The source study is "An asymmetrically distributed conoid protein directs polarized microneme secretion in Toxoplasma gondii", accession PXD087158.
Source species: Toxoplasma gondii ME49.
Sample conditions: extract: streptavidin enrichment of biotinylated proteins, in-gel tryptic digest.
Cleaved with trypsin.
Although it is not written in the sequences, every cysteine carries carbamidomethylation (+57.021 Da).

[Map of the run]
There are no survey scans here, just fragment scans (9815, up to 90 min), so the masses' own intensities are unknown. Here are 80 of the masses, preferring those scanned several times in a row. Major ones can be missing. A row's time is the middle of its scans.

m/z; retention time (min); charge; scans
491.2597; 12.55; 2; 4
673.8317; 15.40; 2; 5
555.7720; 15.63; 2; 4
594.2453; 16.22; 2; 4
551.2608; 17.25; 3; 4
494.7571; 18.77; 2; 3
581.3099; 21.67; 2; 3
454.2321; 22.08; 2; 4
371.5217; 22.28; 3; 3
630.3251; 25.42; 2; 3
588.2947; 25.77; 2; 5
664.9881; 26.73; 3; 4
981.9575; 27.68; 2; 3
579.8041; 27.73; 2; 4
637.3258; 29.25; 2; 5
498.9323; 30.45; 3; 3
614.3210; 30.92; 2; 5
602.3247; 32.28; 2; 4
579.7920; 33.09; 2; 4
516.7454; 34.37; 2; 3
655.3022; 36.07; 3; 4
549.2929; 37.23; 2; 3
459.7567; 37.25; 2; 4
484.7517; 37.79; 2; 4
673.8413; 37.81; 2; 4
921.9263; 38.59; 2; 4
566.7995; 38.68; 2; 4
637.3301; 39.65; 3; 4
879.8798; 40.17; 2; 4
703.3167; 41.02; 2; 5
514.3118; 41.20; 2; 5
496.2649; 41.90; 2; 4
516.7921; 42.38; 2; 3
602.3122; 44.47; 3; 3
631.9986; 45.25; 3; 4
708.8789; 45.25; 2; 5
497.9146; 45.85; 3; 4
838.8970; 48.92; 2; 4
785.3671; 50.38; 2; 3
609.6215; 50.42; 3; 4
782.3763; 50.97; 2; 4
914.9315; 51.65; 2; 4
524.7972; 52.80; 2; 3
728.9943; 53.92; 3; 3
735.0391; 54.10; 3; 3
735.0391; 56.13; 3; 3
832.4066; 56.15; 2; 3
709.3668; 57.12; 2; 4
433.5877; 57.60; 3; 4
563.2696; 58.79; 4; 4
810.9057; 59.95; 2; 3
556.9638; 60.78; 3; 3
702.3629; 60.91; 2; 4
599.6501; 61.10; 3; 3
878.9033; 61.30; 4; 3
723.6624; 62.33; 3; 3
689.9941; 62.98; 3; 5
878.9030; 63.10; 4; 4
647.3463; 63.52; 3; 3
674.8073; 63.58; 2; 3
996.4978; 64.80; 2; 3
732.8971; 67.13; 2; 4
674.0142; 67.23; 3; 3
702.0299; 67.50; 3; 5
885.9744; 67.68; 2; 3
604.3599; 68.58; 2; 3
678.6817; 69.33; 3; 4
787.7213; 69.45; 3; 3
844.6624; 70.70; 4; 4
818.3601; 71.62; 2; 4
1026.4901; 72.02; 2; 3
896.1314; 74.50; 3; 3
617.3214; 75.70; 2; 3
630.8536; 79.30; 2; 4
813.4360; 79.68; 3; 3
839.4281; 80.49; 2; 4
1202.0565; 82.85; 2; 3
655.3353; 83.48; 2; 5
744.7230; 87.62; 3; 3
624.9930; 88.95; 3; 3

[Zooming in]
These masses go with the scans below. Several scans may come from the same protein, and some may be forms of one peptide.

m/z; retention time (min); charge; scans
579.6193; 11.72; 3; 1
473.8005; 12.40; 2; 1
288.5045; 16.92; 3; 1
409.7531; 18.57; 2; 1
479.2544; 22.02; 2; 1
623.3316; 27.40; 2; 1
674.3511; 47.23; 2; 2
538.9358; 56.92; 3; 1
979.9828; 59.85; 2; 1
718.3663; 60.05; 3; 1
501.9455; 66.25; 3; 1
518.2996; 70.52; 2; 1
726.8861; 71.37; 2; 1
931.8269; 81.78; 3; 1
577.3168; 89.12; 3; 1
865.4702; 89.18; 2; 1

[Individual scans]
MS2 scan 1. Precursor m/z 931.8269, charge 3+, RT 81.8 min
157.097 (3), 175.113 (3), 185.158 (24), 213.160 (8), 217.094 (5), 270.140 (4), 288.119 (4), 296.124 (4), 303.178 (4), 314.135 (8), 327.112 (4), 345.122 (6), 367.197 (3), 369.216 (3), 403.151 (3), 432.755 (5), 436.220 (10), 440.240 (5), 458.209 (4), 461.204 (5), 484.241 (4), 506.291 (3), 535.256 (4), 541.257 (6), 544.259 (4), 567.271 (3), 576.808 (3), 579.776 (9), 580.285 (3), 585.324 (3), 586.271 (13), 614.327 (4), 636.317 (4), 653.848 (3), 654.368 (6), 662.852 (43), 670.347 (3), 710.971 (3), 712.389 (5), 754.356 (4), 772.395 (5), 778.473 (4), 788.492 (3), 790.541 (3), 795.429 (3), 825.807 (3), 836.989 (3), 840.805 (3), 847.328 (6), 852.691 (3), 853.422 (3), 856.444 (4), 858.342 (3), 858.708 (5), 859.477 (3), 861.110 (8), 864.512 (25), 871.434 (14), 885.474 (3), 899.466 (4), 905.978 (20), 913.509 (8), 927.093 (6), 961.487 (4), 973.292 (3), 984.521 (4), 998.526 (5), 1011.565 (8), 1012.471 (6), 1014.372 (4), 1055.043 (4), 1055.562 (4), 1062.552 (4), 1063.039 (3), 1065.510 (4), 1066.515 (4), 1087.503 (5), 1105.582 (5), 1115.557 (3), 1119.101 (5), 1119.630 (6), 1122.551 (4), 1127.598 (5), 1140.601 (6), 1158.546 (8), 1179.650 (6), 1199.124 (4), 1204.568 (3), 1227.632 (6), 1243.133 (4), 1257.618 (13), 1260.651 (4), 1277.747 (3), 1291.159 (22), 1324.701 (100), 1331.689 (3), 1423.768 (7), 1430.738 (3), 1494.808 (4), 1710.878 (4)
Labelled peaks: 303.178 is y3 +AGR, 440.240 is y4 +H, 654.368 is y6 +LT, 864.512 is y8 +PL, 432.755 is y8(2+), 1011.565 is y9 +F, 506.291 is y9(2+), 1140.601 is y10 +E, 1227.632 is y11 +S, 614.327 is y11(2+), 1324.701 is y12 +P, 662.852 is y12(2+), 1423.768 is y13 +V, 712.389 is y13(2+), 1494.808 is y14 +A, 1710.878 is y16 +SE, 998.526 is y19(2+) +SVV, 1062.552 is y21(2+) +GA, 1119.101 is y22(2+) +L, 1199.124 is y23(2+) +C, 1291.159 is y25(2+) +PS, 861.110 is y25(3+), 213.160 is b2 +VL, 984.521 is b10, 653.848 is y12-H2O(2+), 288.119 is internal SEA, 296.124 is internal PSE-H2O, 314.135 is internal PSE, 327.112 is internal PSC-H2O, 345.122 is internal PSC, 458.209 is internal LPSC, 461.204 is internal PSEF
Match: VLPSCLGASVVSEAVPSEFPLLTHAGR (0.99)
From: Uncharacterized protein (TGME49_220520, S8F5N7)

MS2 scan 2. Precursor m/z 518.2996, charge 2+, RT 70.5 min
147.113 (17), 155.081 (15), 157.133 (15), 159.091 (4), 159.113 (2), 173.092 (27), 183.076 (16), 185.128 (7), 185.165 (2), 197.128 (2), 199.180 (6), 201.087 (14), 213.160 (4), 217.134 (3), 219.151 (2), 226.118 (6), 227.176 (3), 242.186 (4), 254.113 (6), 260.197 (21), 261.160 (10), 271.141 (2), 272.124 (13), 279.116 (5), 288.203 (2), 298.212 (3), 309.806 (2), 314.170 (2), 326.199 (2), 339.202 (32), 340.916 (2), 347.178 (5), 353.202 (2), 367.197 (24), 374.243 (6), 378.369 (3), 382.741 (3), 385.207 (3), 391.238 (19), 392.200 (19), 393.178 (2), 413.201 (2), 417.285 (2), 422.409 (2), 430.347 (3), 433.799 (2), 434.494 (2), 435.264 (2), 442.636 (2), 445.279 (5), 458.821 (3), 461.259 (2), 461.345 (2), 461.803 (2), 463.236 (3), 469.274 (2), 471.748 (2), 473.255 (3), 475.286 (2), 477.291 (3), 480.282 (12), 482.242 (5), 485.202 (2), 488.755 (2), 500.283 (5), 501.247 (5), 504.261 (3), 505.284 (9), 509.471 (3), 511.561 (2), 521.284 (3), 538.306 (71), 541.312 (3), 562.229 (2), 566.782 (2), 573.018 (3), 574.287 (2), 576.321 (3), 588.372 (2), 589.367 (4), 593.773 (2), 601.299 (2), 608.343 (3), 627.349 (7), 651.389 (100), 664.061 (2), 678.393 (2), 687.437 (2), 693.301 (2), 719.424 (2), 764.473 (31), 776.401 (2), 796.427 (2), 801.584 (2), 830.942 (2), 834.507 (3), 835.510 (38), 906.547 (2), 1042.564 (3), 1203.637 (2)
Labelled peaks: 147.113 is y1 +K, 260.197 is y2 +L, 391.238 is y3 +M, 538.306 is y4 +F, 651.389 is y5 +L, 326.199 is y5(2+), 764.473 is y6 +L, 382.741 is y6(2+), 835.510 is y7 +A, 906.547 is y8 +A, 201.087 is b2 +EA, 272.124 is b3 +A, 385.207 is b4 +L, 776.401 is b7 +LFM, 242.186 is y2-H2O, 521.284 is y4-NH3, 183.076 is b2-H2O, 254.113 is b3-H2O, 367.197 is b4-H2O, 480.282 is b5-H2O, 627.349 is b6-H2O, 173.092 is a2, 157.133 is internal AL-CO, 185.128 is internal AL, 199.180 is internal LL-CO, 227.176 is internal LL, 261.160 is internal LF, 279.116 is internal FM, 298.212 is internal ALL, 374.243 is internal LLF, 392.200 is internal LFM, 445.279 is internal ALLF, 505.284 is internal LLFM
Match: EAALLFMLK (0.99)
From: Uncharacterized protein (TGME49_220520, S8F5N7)

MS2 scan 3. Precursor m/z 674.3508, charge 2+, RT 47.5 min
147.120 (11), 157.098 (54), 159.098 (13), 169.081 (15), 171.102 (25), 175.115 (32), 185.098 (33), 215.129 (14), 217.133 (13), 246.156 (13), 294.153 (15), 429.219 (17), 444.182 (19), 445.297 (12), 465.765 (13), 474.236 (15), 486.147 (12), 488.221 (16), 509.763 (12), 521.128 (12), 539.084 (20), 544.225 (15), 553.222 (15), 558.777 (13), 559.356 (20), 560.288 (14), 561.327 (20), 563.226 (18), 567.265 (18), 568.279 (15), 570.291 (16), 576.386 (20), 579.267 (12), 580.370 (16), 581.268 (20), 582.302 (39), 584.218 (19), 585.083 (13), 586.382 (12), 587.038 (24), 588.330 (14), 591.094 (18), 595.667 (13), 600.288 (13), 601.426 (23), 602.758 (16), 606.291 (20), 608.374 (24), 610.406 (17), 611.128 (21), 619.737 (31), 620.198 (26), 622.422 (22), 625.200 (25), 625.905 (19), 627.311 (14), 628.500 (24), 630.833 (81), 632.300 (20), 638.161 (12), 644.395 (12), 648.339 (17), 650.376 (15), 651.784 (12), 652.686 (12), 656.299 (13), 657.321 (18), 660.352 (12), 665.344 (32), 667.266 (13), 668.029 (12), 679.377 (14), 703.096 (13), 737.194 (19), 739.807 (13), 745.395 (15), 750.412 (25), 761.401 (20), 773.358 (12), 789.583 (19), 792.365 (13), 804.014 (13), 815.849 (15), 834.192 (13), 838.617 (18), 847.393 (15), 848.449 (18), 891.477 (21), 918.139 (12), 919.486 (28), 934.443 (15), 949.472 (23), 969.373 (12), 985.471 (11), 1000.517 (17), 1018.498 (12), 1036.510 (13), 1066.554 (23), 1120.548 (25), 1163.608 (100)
Labelled peaks: 246.156 is y2 +AR, 648.339 is y6, 848.449 is y8 +SL, 919.486 is y9 +A, 1066.554 is y10 +F, 1163.608 is y11 +P, 582.302 is y11(2+), 630.833 is y12(2+) +P, 157.098 is a2, 665.344 is precursor-H2O(2+)
Match: SPPFASLSSVEAR (0.99)
From: RNA recognition motif protein (TGME49_239410, A0A125YSV4)

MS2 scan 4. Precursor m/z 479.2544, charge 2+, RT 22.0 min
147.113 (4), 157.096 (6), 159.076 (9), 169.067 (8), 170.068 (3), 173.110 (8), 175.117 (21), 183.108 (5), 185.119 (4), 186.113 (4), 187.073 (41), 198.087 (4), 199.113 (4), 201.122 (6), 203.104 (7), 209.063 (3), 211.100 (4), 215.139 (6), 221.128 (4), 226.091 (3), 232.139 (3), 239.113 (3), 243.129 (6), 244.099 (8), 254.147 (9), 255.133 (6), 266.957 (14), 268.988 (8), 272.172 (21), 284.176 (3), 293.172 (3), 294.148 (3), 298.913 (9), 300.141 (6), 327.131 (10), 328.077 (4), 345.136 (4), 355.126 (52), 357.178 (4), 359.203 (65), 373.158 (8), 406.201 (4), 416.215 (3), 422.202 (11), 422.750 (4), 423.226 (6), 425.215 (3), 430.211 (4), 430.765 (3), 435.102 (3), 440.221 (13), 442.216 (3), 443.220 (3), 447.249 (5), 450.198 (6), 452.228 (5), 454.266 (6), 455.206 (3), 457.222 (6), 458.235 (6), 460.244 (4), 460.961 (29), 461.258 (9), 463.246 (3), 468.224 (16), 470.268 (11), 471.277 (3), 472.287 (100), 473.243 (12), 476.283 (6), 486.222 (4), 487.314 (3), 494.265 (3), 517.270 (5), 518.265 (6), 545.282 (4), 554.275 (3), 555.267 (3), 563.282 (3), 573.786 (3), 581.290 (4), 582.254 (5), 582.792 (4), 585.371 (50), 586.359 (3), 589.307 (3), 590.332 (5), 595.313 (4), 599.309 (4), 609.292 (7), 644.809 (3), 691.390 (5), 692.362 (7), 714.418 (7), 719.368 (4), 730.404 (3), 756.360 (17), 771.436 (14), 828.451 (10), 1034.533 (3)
Labelled peaks: 175.117 is y1 +R, 272.172 is y2 +P, 359.203 is y3 +S, 472.287 is y4 +L, 585.371 is y5 +I, 714.418 is y6 +E, 771.436 is y7 +G, 828.451 is y8 +G, 187.073 is b2 +EG, 486.222 is b5 +GEI, 599.309 is b6 +L, 355.126 is b4-H2O, 581.290 is b6-H2O, 159.076 is a2, 201.122 is internal LS, 357.178 is internal GGEI
Match: EGGEILSPR (0.99)
From: Uncharacterized protein (TGME49_220520, S8F5N7)

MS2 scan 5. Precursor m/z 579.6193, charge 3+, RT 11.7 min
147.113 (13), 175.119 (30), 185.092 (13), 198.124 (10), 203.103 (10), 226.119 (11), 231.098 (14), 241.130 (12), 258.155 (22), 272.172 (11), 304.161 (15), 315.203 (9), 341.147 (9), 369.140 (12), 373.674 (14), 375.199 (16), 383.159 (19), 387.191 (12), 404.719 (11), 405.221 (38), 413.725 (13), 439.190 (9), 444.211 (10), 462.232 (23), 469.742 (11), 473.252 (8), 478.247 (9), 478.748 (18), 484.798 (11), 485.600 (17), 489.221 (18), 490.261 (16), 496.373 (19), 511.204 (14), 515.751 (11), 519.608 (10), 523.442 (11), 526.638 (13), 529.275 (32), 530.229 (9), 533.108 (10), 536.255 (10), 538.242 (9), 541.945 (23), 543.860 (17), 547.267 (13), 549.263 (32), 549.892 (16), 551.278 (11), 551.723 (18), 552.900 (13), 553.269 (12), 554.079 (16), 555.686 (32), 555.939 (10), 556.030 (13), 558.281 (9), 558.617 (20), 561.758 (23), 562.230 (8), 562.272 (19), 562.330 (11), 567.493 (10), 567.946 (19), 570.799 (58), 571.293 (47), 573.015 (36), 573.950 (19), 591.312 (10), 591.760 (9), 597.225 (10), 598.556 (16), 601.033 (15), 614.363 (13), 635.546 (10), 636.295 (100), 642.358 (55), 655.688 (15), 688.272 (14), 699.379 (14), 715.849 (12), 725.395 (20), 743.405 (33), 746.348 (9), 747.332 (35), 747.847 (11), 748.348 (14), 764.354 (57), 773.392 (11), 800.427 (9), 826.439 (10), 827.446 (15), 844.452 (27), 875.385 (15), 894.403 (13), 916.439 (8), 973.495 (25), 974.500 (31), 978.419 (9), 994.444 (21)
Labelled peaks: 175.119 is y1 +R, 304.161 is y2 +E, 375.199 is y3 +A, 462.232 is y4 +S, 549.263 is y5 +S, 636.295 is y6 +S, 764.354 is y7 +Q, 994.444 is y9 +TE, 258.155 is b2 +TR, 529.275 is b5 +PSS, 642.358 is b6 +I, 743.405 is b7 +T, 844.452 is b8 +T, 973.495 is b9 +E, 551.278 is b10(2+) +Q, 746.348 is y7-H2O, 747.332 is y7-NH3, 373.674 is y7-H2O(2+), 875.385 is y8-H2O, 241.130 is b2-NH3, 725.395 is b7-H2O, 826.439 is b8-H2O, 413.725 is b8-H2O(2+), 478.247 is b9-H2O(2+), 614.363 is a6, 974.500 is b9+i
Match: TRPSSITTEQSSSAER (0.99)
From: Uncharacterized protein (TGME49_220520, S8F5N7)

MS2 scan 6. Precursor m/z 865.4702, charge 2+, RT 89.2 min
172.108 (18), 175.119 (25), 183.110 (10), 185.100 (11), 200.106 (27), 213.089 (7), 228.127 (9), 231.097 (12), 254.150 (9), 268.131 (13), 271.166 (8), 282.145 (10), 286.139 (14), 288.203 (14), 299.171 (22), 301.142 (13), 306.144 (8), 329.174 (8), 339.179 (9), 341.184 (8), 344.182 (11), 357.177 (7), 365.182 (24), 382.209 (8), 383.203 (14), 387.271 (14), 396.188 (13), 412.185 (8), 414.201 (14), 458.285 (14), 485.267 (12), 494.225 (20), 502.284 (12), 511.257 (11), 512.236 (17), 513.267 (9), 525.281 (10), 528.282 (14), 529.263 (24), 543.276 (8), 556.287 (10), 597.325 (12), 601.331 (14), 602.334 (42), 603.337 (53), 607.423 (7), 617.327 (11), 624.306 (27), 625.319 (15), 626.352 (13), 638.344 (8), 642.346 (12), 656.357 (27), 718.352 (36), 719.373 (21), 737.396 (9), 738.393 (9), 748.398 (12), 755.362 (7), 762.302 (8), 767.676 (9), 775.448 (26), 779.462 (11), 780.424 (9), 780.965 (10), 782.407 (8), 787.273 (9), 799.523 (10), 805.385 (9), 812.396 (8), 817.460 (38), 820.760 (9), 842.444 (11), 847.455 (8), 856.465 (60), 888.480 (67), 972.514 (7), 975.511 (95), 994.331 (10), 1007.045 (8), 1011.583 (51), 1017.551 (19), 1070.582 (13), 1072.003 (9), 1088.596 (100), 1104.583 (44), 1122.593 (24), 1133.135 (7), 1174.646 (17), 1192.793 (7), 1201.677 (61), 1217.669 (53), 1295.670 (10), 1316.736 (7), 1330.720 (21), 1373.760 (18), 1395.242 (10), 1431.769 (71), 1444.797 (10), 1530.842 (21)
Labelled peaks: 175.119 is y1 +R, 288.203 is y2 +L, 387.271 is y3 +V, 617.327 is y5 +DD, 888.480 is y8 +AVT, 975.511 is y9 +S, 1088.596 is y10 +L, 1201.677 is y11 +I, 1330.720 is y12 +E, 1431.769 is y13 +T, 1530.842 is y14 +V, 299.171 is b3 +QAV, 529.263 is b5 +TE, 642.346 is b6 +I, 485.267 is y4-NH3, 1070.582 is y10-H2O, 282.145 is b3-NH3, 382.209 is b4-H2O, 511.257 is b5-H2O, 512.236 is b5-NH3, 625.319 is b6-NH3, 172.108 is a2, 856.465 is precursor-H2O(2+), 231.097 is internal TE, 344.182 is internal TEI
Match: QAVTEILSAVTDDVLR (0.99)
From: RING-type E3 ubiquitin transferase (TGME49_261450, S8GLX9)

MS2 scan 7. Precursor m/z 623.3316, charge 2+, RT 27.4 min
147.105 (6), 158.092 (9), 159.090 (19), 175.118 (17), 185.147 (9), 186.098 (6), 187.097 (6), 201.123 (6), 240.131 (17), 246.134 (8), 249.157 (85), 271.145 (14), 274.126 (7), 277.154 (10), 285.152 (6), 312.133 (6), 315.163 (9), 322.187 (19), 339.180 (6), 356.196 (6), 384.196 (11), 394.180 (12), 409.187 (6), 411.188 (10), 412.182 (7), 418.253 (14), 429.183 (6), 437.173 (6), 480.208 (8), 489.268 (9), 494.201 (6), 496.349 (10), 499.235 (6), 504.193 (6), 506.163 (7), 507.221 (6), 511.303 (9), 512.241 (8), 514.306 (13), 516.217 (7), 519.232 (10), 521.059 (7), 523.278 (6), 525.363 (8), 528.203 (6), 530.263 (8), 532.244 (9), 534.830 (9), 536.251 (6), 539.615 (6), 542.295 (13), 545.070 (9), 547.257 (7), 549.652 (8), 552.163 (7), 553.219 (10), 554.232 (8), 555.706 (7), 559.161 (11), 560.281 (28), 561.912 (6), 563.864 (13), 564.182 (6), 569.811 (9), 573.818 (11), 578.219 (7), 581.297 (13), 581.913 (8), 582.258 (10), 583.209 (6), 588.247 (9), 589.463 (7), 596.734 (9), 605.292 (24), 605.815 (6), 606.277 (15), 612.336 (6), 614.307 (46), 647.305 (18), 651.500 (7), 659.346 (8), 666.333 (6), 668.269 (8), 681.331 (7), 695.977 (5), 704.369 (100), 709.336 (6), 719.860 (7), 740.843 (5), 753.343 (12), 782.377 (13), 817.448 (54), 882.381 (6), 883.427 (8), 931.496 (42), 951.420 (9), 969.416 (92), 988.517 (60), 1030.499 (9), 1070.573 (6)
Labelled peaks: 175.118 is y1 +R, 489.268 is y5, 704.369 is y8 +GSA, 817.448 is y9 +L, 931.496 is y10 +N, 988.517 is y11 +G, 315.163 is b4, 542.295 is b6 +NL, 158.092 is y1-NH3, 1070.573 is y12-NH3, 240.131 is b3-H2O, 412.182 is b5-NH3, 581.297 is b7-H2O
Match: ASVGNLGSAASGVR (0.90)
From: RNA recognition motif protein (TGME49_239410, A0A125YSV4)

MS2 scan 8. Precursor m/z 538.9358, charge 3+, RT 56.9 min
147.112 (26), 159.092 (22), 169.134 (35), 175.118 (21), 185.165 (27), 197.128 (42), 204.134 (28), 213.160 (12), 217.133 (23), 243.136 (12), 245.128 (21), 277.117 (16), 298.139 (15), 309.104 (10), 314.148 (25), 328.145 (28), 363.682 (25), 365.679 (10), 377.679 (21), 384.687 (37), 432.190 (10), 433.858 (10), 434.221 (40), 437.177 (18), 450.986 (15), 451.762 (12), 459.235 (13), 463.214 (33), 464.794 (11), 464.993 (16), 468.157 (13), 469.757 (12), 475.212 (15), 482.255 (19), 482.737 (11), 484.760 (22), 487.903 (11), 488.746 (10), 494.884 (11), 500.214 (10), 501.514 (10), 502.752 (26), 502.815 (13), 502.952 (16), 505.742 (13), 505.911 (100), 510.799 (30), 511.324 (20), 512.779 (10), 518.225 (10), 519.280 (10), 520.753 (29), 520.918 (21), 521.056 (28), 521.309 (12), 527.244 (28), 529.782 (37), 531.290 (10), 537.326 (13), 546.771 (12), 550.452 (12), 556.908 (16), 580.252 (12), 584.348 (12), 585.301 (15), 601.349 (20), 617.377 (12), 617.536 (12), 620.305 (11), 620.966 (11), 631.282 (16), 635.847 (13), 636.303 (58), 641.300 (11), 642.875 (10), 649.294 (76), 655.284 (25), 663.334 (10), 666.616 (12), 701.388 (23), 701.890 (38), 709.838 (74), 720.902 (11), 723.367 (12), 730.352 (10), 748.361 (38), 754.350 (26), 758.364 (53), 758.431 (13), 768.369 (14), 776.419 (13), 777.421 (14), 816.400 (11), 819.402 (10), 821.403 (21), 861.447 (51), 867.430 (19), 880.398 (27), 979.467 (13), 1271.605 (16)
Labelled peaks: 147.112 is y1 +K, 204.134 is y2 +G, 463.214 is y5 +GSN(+0.98), 649.294 is y6 +W, 748.361 is y7 +V, 861.447 is y8 +L, 1271.605 is y12, 636.303 is y12(2+), 709.838 is y13(2+) +F, 758.364 is y14(2+) +P, 505.911 is y14(3+), 197.128 is b2 +VP, 754.350 is b7, 377.679 is b7(2+), 867.430 is b8 +L, 434.221 is b8(2+), 631.282 is y6-H2O, 730.352 is y7-H2O, 365.679 is y7-H2O(2+), 169.134 is a2, 518.225 is internal PFDAS, 655.284 is internal PFDASH, 159.092 is Imm-W
Match: VPFDASHLVWGSN(+0.98)GK (0.95)
From: RING-type E3 ubiquitin transferase (TGME49_261450, S8GLX9)

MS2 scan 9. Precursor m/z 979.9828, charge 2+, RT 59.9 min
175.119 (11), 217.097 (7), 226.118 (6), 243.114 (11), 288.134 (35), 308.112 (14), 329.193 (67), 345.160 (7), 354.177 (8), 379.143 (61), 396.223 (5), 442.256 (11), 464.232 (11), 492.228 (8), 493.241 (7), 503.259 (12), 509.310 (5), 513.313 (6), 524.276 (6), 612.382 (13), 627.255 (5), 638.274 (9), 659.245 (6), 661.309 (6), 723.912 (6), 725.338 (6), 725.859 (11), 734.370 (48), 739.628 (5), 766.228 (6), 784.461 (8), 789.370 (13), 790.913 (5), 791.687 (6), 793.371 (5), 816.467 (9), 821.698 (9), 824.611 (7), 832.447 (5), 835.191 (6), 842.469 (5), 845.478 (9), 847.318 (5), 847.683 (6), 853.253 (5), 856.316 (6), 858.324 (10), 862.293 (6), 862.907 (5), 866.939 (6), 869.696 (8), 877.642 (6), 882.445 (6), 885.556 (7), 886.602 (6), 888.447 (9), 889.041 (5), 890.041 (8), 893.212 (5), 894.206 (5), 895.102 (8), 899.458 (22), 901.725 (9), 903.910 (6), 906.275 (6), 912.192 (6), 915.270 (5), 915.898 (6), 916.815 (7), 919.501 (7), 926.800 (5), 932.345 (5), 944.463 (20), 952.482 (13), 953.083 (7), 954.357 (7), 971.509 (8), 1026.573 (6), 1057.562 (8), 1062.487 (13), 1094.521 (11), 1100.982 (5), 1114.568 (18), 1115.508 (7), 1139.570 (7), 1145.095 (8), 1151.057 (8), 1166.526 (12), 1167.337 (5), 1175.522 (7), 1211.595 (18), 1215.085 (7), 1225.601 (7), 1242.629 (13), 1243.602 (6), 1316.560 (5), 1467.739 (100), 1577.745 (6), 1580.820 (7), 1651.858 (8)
Labelled peaks: 175.119 is y1 +R, 329.193 is y3 +PG, 513.313 is y5 +AL, 612.382 is y6 +V, 944.463 is y9 +CGD, 1114.568 is y11 +GL, 1242.629 is y12 +Q, 1467.739 is y14 +PQ, 734.370 is y14(2+), 1580.820 is y15 +L, 790.913 is y15(2+), 1651.858 is y16 +A, 379.143 is b3 +FCA, 492.228 is b4 +L, 1175.522 is b10, 1225.601 is y12-NH3, 725.859 is y14-NH3(2+), 464.232 is a4, 226.118 is internal PQ, 345.160 is internal CAL, 354.177 is internal PQQ
Match: FCALPQQGLCGDVALPGR (0.99)
From: Uncharacterized protein (TGME49_220520, S8F5N7)
Probable co-eluting peptide: FSFPSQVDVYQASPACR/2 at m/z 979.96, with 661.309 is y6, 789.370 is y7, 1166.526 is y10, 1577.745 is y14

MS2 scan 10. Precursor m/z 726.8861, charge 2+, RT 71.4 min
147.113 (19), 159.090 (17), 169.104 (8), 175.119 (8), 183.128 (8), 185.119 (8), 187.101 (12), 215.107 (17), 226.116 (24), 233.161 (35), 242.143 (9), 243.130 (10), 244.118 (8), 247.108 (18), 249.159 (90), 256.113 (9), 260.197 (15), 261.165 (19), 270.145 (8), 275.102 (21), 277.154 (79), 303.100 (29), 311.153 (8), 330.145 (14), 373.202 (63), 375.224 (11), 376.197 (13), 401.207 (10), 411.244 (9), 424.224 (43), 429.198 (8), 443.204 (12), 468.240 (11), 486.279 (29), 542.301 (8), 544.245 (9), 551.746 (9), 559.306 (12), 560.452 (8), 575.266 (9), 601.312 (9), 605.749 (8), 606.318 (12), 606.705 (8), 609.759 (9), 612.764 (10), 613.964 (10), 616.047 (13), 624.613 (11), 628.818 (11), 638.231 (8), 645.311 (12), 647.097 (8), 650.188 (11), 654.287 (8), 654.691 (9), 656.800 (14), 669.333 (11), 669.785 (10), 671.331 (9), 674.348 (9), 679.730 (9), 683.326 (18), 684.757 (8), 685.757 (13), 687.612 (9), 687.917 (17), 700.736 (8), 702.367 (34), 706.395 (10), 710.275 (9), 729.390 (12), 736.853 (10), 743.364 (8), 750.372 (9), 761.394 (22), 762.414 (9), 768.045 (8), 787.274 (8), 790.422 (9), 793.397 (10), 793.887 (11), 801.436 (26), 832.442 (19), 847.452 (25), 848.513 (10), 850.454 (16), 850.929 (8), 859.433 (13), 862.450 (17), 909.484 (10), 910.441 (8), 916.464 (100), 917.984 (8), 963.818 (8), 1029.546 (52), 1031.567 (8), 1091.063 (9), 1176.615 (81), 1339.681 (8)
Labelled peaks: 147.113 is y1 +K, 702.367 is y6, 801.436 is y7 +V, 916.464 is y8 +D, 1029.546 is y9 +I, 1176.615 is y10 +F, 1339.681 is y11 +Y, 277.154 is b2 +LY, 424.224 is b3 +F, 249.159 is a2
Match: LYFIDVTDLPEK (0.99)
From: RING-type E3 ubiquitin transferase (TGME49_261450, S8GLX9)

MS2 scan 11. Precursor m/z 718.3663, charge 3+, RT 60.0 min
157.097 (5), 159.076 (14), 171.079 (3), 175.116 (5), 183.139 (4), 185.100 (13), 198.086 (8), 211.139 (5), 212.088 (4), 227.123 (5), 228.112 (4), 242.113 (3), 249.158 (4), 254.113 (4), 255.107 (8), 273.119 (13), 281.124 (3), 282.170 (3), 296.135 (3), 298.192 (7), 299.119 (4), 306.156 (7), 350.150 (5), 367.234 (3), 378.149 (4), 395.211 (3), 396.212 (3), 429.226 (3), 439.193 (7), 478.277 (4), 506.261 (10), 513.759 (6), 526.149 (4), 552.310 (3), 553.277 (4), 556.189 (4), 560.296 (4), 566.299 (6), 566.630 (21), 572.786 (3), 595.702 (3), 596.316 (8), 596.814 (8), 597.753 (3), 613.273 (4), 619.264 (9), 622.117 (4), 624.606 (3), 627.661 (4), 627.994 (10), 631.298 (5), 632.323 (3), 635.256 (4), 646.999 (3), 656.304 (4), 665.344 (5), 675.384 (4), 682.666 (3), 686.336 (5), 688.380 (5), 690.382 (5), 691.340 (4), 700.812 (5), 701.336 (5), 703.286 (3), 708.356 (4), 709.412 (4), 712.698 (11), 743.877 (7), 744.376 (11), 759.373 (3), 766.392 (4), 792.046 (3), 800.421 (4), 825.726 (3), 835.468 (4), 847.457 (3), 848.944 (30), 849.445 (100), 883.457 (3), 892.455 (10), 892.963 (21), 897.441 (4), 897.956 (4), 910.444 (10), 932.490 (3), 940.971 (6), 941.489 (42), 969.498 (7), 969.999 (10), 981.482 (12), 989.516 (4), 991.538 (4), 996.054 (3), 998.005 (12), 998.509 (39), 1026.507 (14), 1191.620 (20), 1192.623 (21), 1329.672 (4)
Labelled peaks: 175.116 is y1 +R, 306.156 is y2 +M, 766.392 is y6, 910.444 is y8 +GS, 981.482 is y9 +A, 1191.620 is y11 +PL, 596.316 is y11(2+), 708.356 is y13(2+) +SH, 743.877 is y14(2+) +A, 800.421 is y15(2+) +I, 848.944 is y16(2+) +P, 892.455 is y17(2+) +S, 969.498 is y19(2+) +GP, 998.005 is y20(2+) +G, 159.076 is b2 +GT, 273.119 is b4 +GG, 883.457 is y17-H2O(2+), 198.086 is b3-H2O, 255.107 is b4-H2O, 439.193 is b6-H2O, 712.698 is precursor-NH3(3+), 242.113 is internal GPS, 296.135 is internal ASH, 596.814 is y11(2+)+i, 744.376 is y14(2+)+i, 892.963 is y17(2+)+i, 969.999 is y19(2+)+i, 1192.623 is y11+i
Match: GTGGPSPIASHPLAGSFLAEMR (0.99)
From: Uncharacterized protein (TGME49_220520, S8F5N7)

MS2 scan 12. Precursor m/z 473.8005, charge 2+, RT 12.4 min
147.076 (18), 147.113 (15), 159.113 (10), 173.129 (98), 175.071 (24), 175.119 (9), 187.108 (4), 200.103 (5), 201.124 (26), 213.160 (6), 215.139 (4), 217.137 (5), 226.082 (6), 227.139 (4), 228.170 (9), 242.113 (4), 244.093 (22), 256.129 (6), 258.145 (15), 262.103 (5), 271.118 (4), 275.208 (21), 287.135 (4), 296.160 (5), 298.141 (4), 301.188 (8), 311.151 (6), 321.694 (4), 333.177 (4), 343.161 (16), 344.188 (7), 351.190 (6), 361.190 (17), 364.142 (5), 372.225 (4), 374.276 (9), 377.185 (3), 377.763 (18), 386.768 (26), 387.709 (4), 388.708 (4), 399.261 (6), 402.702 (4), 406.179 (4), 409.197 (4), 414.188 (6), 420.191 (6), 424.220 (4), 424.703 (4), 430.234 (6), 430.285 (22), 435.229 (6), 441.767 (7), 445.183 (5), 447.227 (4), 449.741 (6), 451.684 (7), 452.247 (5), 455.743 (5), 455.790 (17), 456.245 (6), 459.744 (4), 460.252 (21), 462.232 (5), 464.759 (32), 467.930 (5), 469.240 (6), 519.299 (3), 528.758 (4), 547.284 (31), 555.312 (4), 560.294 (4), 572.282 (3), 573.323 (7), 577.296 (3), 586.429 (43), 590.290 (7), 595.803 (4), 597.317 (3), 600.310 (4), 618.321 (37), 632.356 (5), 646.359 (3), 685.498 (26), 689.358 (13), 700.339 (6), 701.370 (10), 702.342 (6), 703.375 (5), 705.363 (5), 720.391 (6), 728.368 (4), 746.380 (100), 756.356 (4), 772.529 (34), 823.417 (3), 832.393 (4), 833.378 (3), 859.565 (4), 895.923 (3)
Labelled peaks: 147.113 is y1 +K, 275.208 is y2 +K, 374.276 is y3 +V, 586.429 is y5 +IV, 685.498 is y6 +V, 772.529 is y7 +S, 386.768 is y7(2+), 859.565 is y8 +S, 430.285 is y8(2+), 175.071 is b2 +SS, 262.103 is b3 +S, 573.323 is b6 +VIV, 377.763 is y7-H2O(2+), 244.093 is b3-H2O, 343.161 is b4-H2O, 456.245 is b5-H2O, 555.312 is b6-H2O, 147.076 is a2, 399.261 is internal SVIV
Match: SSSVIVVKK (0.99)
From: Uncharacterized protein (TGME49_220520, S8F5N7)
Probable co-eluting peptide: SLGAASPTSR/2 at m/z 473.75, with 175.119 is y1, 201.124 is b2, 258.145 is b3, 460.252 is y4, 547.284 is y5, 618.321 is y6, 689.358 is y7, 746.380 is y8

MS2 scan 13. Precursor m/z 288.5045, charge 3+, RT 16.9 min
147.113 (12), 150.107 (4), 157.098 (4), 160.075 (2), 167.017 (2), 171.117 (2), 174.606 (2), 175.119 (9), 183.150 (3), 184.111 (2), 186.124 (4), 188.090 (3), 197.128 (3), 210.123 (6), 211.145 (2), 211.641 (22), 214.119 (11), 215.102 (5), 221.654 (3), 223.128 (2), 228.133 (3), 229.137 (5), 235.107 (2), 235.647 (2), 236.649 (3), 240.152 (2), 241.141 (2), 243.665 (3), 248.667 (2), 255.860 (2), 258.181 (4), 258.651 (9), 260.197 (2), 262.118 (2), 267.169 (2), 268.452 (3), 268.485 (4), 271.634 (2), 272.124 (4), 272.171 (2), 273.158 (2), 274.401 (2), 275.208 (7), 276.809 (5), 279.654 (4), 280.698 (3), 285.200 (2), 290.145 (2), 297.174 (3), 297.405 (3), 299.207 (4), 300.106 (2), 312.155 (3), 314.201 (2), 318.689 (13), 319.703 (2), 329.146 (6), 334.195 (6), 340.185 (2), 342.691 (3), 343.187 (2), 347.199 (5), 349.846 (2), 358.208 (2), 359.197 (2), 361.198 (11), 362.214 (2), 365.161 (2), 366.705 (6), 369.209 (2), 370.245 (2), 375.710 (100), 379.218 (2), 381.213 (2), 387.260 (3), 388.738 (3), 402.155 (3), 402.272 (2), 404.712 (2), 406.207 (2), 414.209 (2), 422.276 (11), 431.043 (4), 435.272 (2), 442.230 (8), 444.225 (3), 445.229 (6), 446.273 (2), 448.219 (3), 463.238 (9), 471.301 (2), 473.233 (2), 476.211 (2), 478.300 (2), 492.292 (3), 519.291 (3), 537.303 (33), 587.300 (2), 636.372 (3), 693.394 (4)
Labelled peaks: 147.113 is y1 +K, 275.208 is y2 +K, 422.276 is y3 +F, 211.641 is y3(2+), 537.303 is y4 +D, 636.372 is y5 +V, 318.689 is y5(2+), 693.394 is y6 +G, 347.199 is y6(2+), 375.710 is y7(2+) +G, 228.133 is b3 +LGG, 442.230 is b5 +VD, 359.197 is b7(2+) +FK, 258.181 is y2-NH3, 519.291 is y4-H2O, 366.705 is y7-H2O(2+), 210.123 is b3-H2O, 157.098 is internal GV, 214.119 is internal GGV, 215.102 is internal VD, 272.124 is internal GVD, 329.146 is internal GGVD
Match: LGGVDFKK (0.99)
From: serine--tRNA ligase (TGME49_251690, A0A125YTP8)

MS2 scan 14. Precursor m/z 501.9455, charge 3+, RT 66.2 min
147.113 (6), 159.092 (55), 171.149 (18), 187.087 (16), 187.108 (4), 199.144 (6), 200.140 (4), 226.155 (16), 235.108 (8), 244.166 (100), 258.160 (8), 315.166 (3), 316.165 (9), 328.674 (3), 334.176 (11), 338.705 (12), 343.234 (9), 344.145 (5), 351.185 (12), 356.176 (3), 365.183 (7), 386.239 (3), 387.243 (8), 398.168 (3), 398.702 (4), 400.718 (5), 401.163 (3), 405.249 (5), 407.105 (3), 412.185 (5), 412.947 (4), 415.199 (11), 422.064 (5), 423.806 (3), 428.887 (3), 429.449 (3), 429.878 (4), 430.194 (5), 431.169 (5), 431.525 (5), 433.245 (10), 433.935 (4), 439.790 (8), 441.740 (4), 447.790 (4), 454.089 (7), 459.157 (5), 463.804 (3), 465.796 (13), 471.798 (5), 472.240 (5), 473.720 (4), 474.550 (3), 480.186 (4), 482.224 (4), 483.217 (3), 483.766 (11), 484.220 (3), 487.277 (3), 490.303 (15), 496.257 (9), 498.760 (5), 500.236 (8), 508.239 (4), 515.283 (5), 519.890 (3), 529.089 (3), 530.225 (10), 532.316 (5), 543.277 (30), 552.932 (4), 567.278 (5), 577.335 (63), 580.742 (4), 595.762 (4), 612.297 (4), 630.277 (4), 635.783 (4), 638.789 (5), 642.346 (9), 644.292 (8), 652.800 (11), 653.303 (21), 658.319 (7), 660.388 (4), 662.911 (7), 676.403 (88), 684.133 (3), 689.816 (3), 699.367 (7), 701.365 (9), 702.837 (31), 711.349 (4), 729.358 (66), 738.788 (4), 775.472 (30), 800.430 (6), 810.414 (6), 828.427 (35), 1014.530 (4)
Labelled peaks: 147.113 is y1 +K, 244.166 is y2 +P, 343.234 is y3 +V, 490.303 is y4 +F, 577.335 is y5 +S, 676.403 is y6 +V, 338.705 is y6(2+), 775.472 is y7 +V, 200.140 is b2 +AK, 315.166 is b3 +D, 430.194 is b4 +D, 543.277 is b5 +L, 729.358 is b6 +W, 365.183 is b6(2+), 828.427 is b7 +V, 1014.530 is b9 +VS, 226.155 is y2-H2O, 412.185 is b4-H2O, 711.349 is b6-H2O, 356.176 is b6-H2O(2+), 810.414 is b7-H2O, 498.760 is b9-H2O(2+), 515.283 is a5, 701.365 is a6, 800.430 is a7, 171.149 is internal VV-CO, 187.108 is internal VS, 199.144 is internal VV, 235.108 is internal SF, 316.165 is internal VSF-H2O, 334.176 is internal VSF, 344.145 is internal DDL, 415.199 is internal DLW, 433.245 is internal VVSF, 472.240 is internal KDDL, 530.225 is internal DDLW, 159.092 is Imm-W
Match: AKDDLWVVSFVPK (0.99)
From: Uncharacterized protein (TGME49_220520, S8F5N7)

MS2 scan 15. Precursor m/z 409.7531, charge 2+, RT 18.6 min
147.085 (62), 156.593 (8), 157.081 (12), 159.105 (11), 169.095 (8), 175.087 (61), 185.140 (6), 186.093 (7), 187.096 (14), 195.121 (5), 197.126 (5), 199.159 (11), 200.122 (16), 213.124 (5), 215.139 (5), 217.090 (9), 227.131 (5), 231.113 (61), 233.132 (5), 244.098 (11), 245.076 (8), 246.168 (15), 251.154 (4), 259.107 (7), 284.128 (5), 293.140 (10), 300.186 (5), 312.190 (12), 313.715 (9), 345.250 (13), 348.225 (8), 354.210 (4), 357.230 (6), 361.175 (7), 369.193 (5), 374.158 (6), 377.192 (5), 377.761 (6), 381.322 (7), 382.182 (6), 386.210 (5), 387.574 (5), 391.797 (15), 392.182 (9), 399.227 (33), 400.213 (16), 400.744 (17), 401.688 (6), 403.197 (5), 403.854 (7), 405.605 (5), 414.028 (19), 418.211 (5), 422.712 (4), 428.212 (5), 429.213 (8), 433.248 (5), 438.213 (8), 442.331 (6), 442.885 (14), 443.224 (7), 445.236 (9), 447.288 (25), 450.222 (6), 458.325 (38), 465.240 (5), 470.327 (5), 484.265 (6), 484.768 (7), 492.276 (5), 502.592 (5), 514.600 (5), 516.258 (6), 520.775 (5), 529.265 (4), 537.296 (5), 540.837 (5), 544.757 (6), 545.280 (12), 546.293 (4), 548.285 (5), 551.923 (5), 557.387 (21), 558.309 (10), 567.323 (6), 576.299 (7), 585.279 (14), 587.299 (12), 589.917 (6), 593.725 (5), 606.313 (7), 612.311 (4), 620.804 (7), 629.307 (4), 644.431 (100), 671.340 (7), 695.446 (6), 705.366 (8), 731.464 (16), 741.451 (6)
Compared with scan 12, the neutral mass is about 128.09 Da lighter. Shifted by that mass: that scan's y5 to 458.325 (y4 here), y7 to 644.431 (y6 here), y8 to 731.464 (y7 here).
Labelled peaks: 345.250 is y3 +VVK, 458.325 is y4 +I, 644.431 is y6 +SV, 731.464 is y7 +S, 361.175 is b4, 313.715 is y6-H2O(2+), 357.230 is y7-H2O(2+), 244.098 is b3-H2O, 400.744 is precursor-H2O(2+)
Match: SSSVIVVK (0.95)
From: Uncharacterized protein (TGME49_220520, S8F5N7)

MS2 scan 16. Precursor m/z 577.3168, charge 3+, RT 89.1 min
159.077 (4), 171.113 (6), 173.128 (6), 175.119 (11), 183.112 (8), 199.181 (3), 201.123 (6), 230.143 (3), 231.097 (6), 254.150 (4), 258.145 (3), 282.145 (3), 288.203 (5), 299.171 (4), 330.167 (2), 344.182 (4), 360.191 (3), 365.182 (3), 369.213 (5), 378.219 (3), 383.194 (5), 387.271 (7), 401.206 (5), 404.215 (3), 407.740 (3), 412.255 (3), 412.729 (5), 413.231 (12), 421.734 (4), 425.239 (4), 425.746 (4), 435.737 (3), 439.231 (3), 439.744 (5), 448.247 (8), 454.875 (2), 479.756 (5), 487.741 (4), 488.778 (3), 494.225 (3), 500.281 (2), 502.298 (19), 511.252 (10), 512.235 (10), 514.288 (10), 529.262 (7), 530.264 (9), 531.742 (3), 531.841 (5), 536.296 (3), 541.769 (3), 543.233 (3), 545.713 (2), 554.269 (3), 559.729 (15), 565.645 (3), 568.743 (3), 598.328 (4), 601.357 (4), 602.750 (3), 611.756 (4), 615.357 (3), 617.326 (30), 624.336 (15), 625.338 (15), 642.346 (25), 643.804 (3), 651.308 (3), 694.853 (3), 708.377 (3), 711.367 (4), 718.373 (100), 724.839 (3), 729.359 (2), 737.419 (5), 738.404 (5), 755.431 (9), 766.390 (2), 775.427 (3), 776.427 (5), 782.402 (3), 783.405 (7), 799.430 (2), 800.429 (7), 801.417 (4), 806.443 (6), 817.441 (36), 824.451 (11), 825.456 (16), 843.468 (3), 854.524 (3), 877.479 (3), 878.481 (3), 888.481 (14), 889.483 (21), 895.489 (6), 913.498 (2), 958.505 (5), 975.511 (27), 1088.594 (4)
Same neutral mass as scan 6, in a different charge state and at about the same time. Shared peaks include that scan's b6, y1, y2, y3, y5, y8, y9 and y10.
Labelled peaks: 175.119 is y1 +R, 288.203 is y2 +L, 387.271 is y3 +V, 502.298 is y4 +D, 617.326 is y5 +D, 718.373 is y6 +T, 817.441 is y7 +V, 888.481 is y8 +A, 975.511 is y9 +S, 1088.594 is y10 +L, 299.171 is b3 +QAV, 529.262 is b5 +TE, 642.346 is b6 +I, 755.431 is b7 +L, 913.498 is b9 +SA, 799.430 is y7-H2O, 435.737 is y8-H2O(2+), 282.145 is b3-NH3, 383.194 is b4-NH3, 511.252 is b5-H2O, 512.235 is b5-NH3, 624.336 is b6-H2O, 737.419 is b7-H2O, 738.404 is b7-NH3, 824.451 is b8-H2O, 895.489 is b9-H2O, 159.077 is internal SA, 171.113 is internal AV, 173.128 is internal VT-CO, 183.112 is internal VT-H2O, 201.123 is internal VT, 231.097 is internal TE, 258.145 is internal SAV, 330.167 is internal VTE, 344.182 is internal TEI, 401.206 is internal AVTE
Match: QAVTEILSAVTDDVLR (0.99)
From: RING-type E3 ubiquitin transferase (TGME49_261450, S8GLX9)

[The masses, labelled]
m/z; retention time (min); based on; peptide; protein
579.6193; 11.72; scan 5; TRPSSITTEQSSSAER; Uncharacterized protein (S8F5N7)
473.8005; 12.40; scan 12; SSSVIVVKK; Uncharacterized protein (S8F5N7)
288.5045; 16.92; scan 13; LGGVDFKK; serine--tRNA ligase (A0A125YTP8)
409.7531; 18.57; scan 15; SSSVIVVK; Uncharacterized protein (S8F5N7)
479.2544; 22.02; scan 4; EGGEILSPR; Uncharacterized protein (S8F5N7)
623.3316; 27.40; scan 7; ASVGNLGSAASGVR; RNA recognition motif protein (A0A125YSV4)
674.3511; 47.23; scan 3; SPPFASLSSVEAR; RNA recognition motif protein (A0A125YSV4)
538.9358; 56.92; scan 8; VPFDASHLVWGSN(+0.98)GK; RING-type E3 ubiquitin transferase (S8GLX9)
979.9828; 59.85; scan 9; FCALPQQGLCGDVALPGR; Uncharacterized protein (S8F5N7)
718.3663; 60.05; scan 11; GTGGPSPIASHPLAGSFLAEMR; Uncharacterized protein (S8F5N7)
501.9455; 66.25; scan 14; AKDDLWVVSFVPK; Uncharacterized protein (S8F5N7)
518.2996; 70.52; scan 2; EAALLFMLK; Uncharacterized protein (S8F5N7)
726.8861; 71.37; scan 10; LYFIDVTDLPEK; RING-type E3 ubiquitin transferase (S8GLX9)
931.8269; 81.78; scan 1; VLPSCLGASVVSEAVPSEFPLLTHAGR; Uncharacterized protein (S8F5N7)
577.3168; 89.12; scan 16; QAVTEILSAVTDDVLR; RING-type E3 ubiquitin transferase (S8GLX9)
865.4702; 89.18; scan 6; QAVTEILSAVTDDVLR; RING-type E3 ubiquitin transferase (S8GLX9)

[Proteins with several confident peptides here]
- Scans 1, 2, 4, 5, 9, 11, 12, 14 and 15: 9 peptides of Uncharacterized protein (TGME49_220520, S8F5N7). These scans cover residues 347-362, 453-461, 650-671, 734-760, 826-838, 1071-1079, 1213-1230 and 1242-1250 of its 2297 residues.
- Scans 3 and 7: 2 peptides of RNA recognition motif protein (TGME49_239410, A0A125YSV4). These scans cover residues 2148-2160 and 2254-2267 of its 2507 residues.
- Scans 6, 8, 10 and 16: 3 peptides of RING-type E3 ubiquitin transferase (TGME49_261450, S8GLX9). These scans cover residues 417-432, 575-589 and 697-708 of its 1111 residues.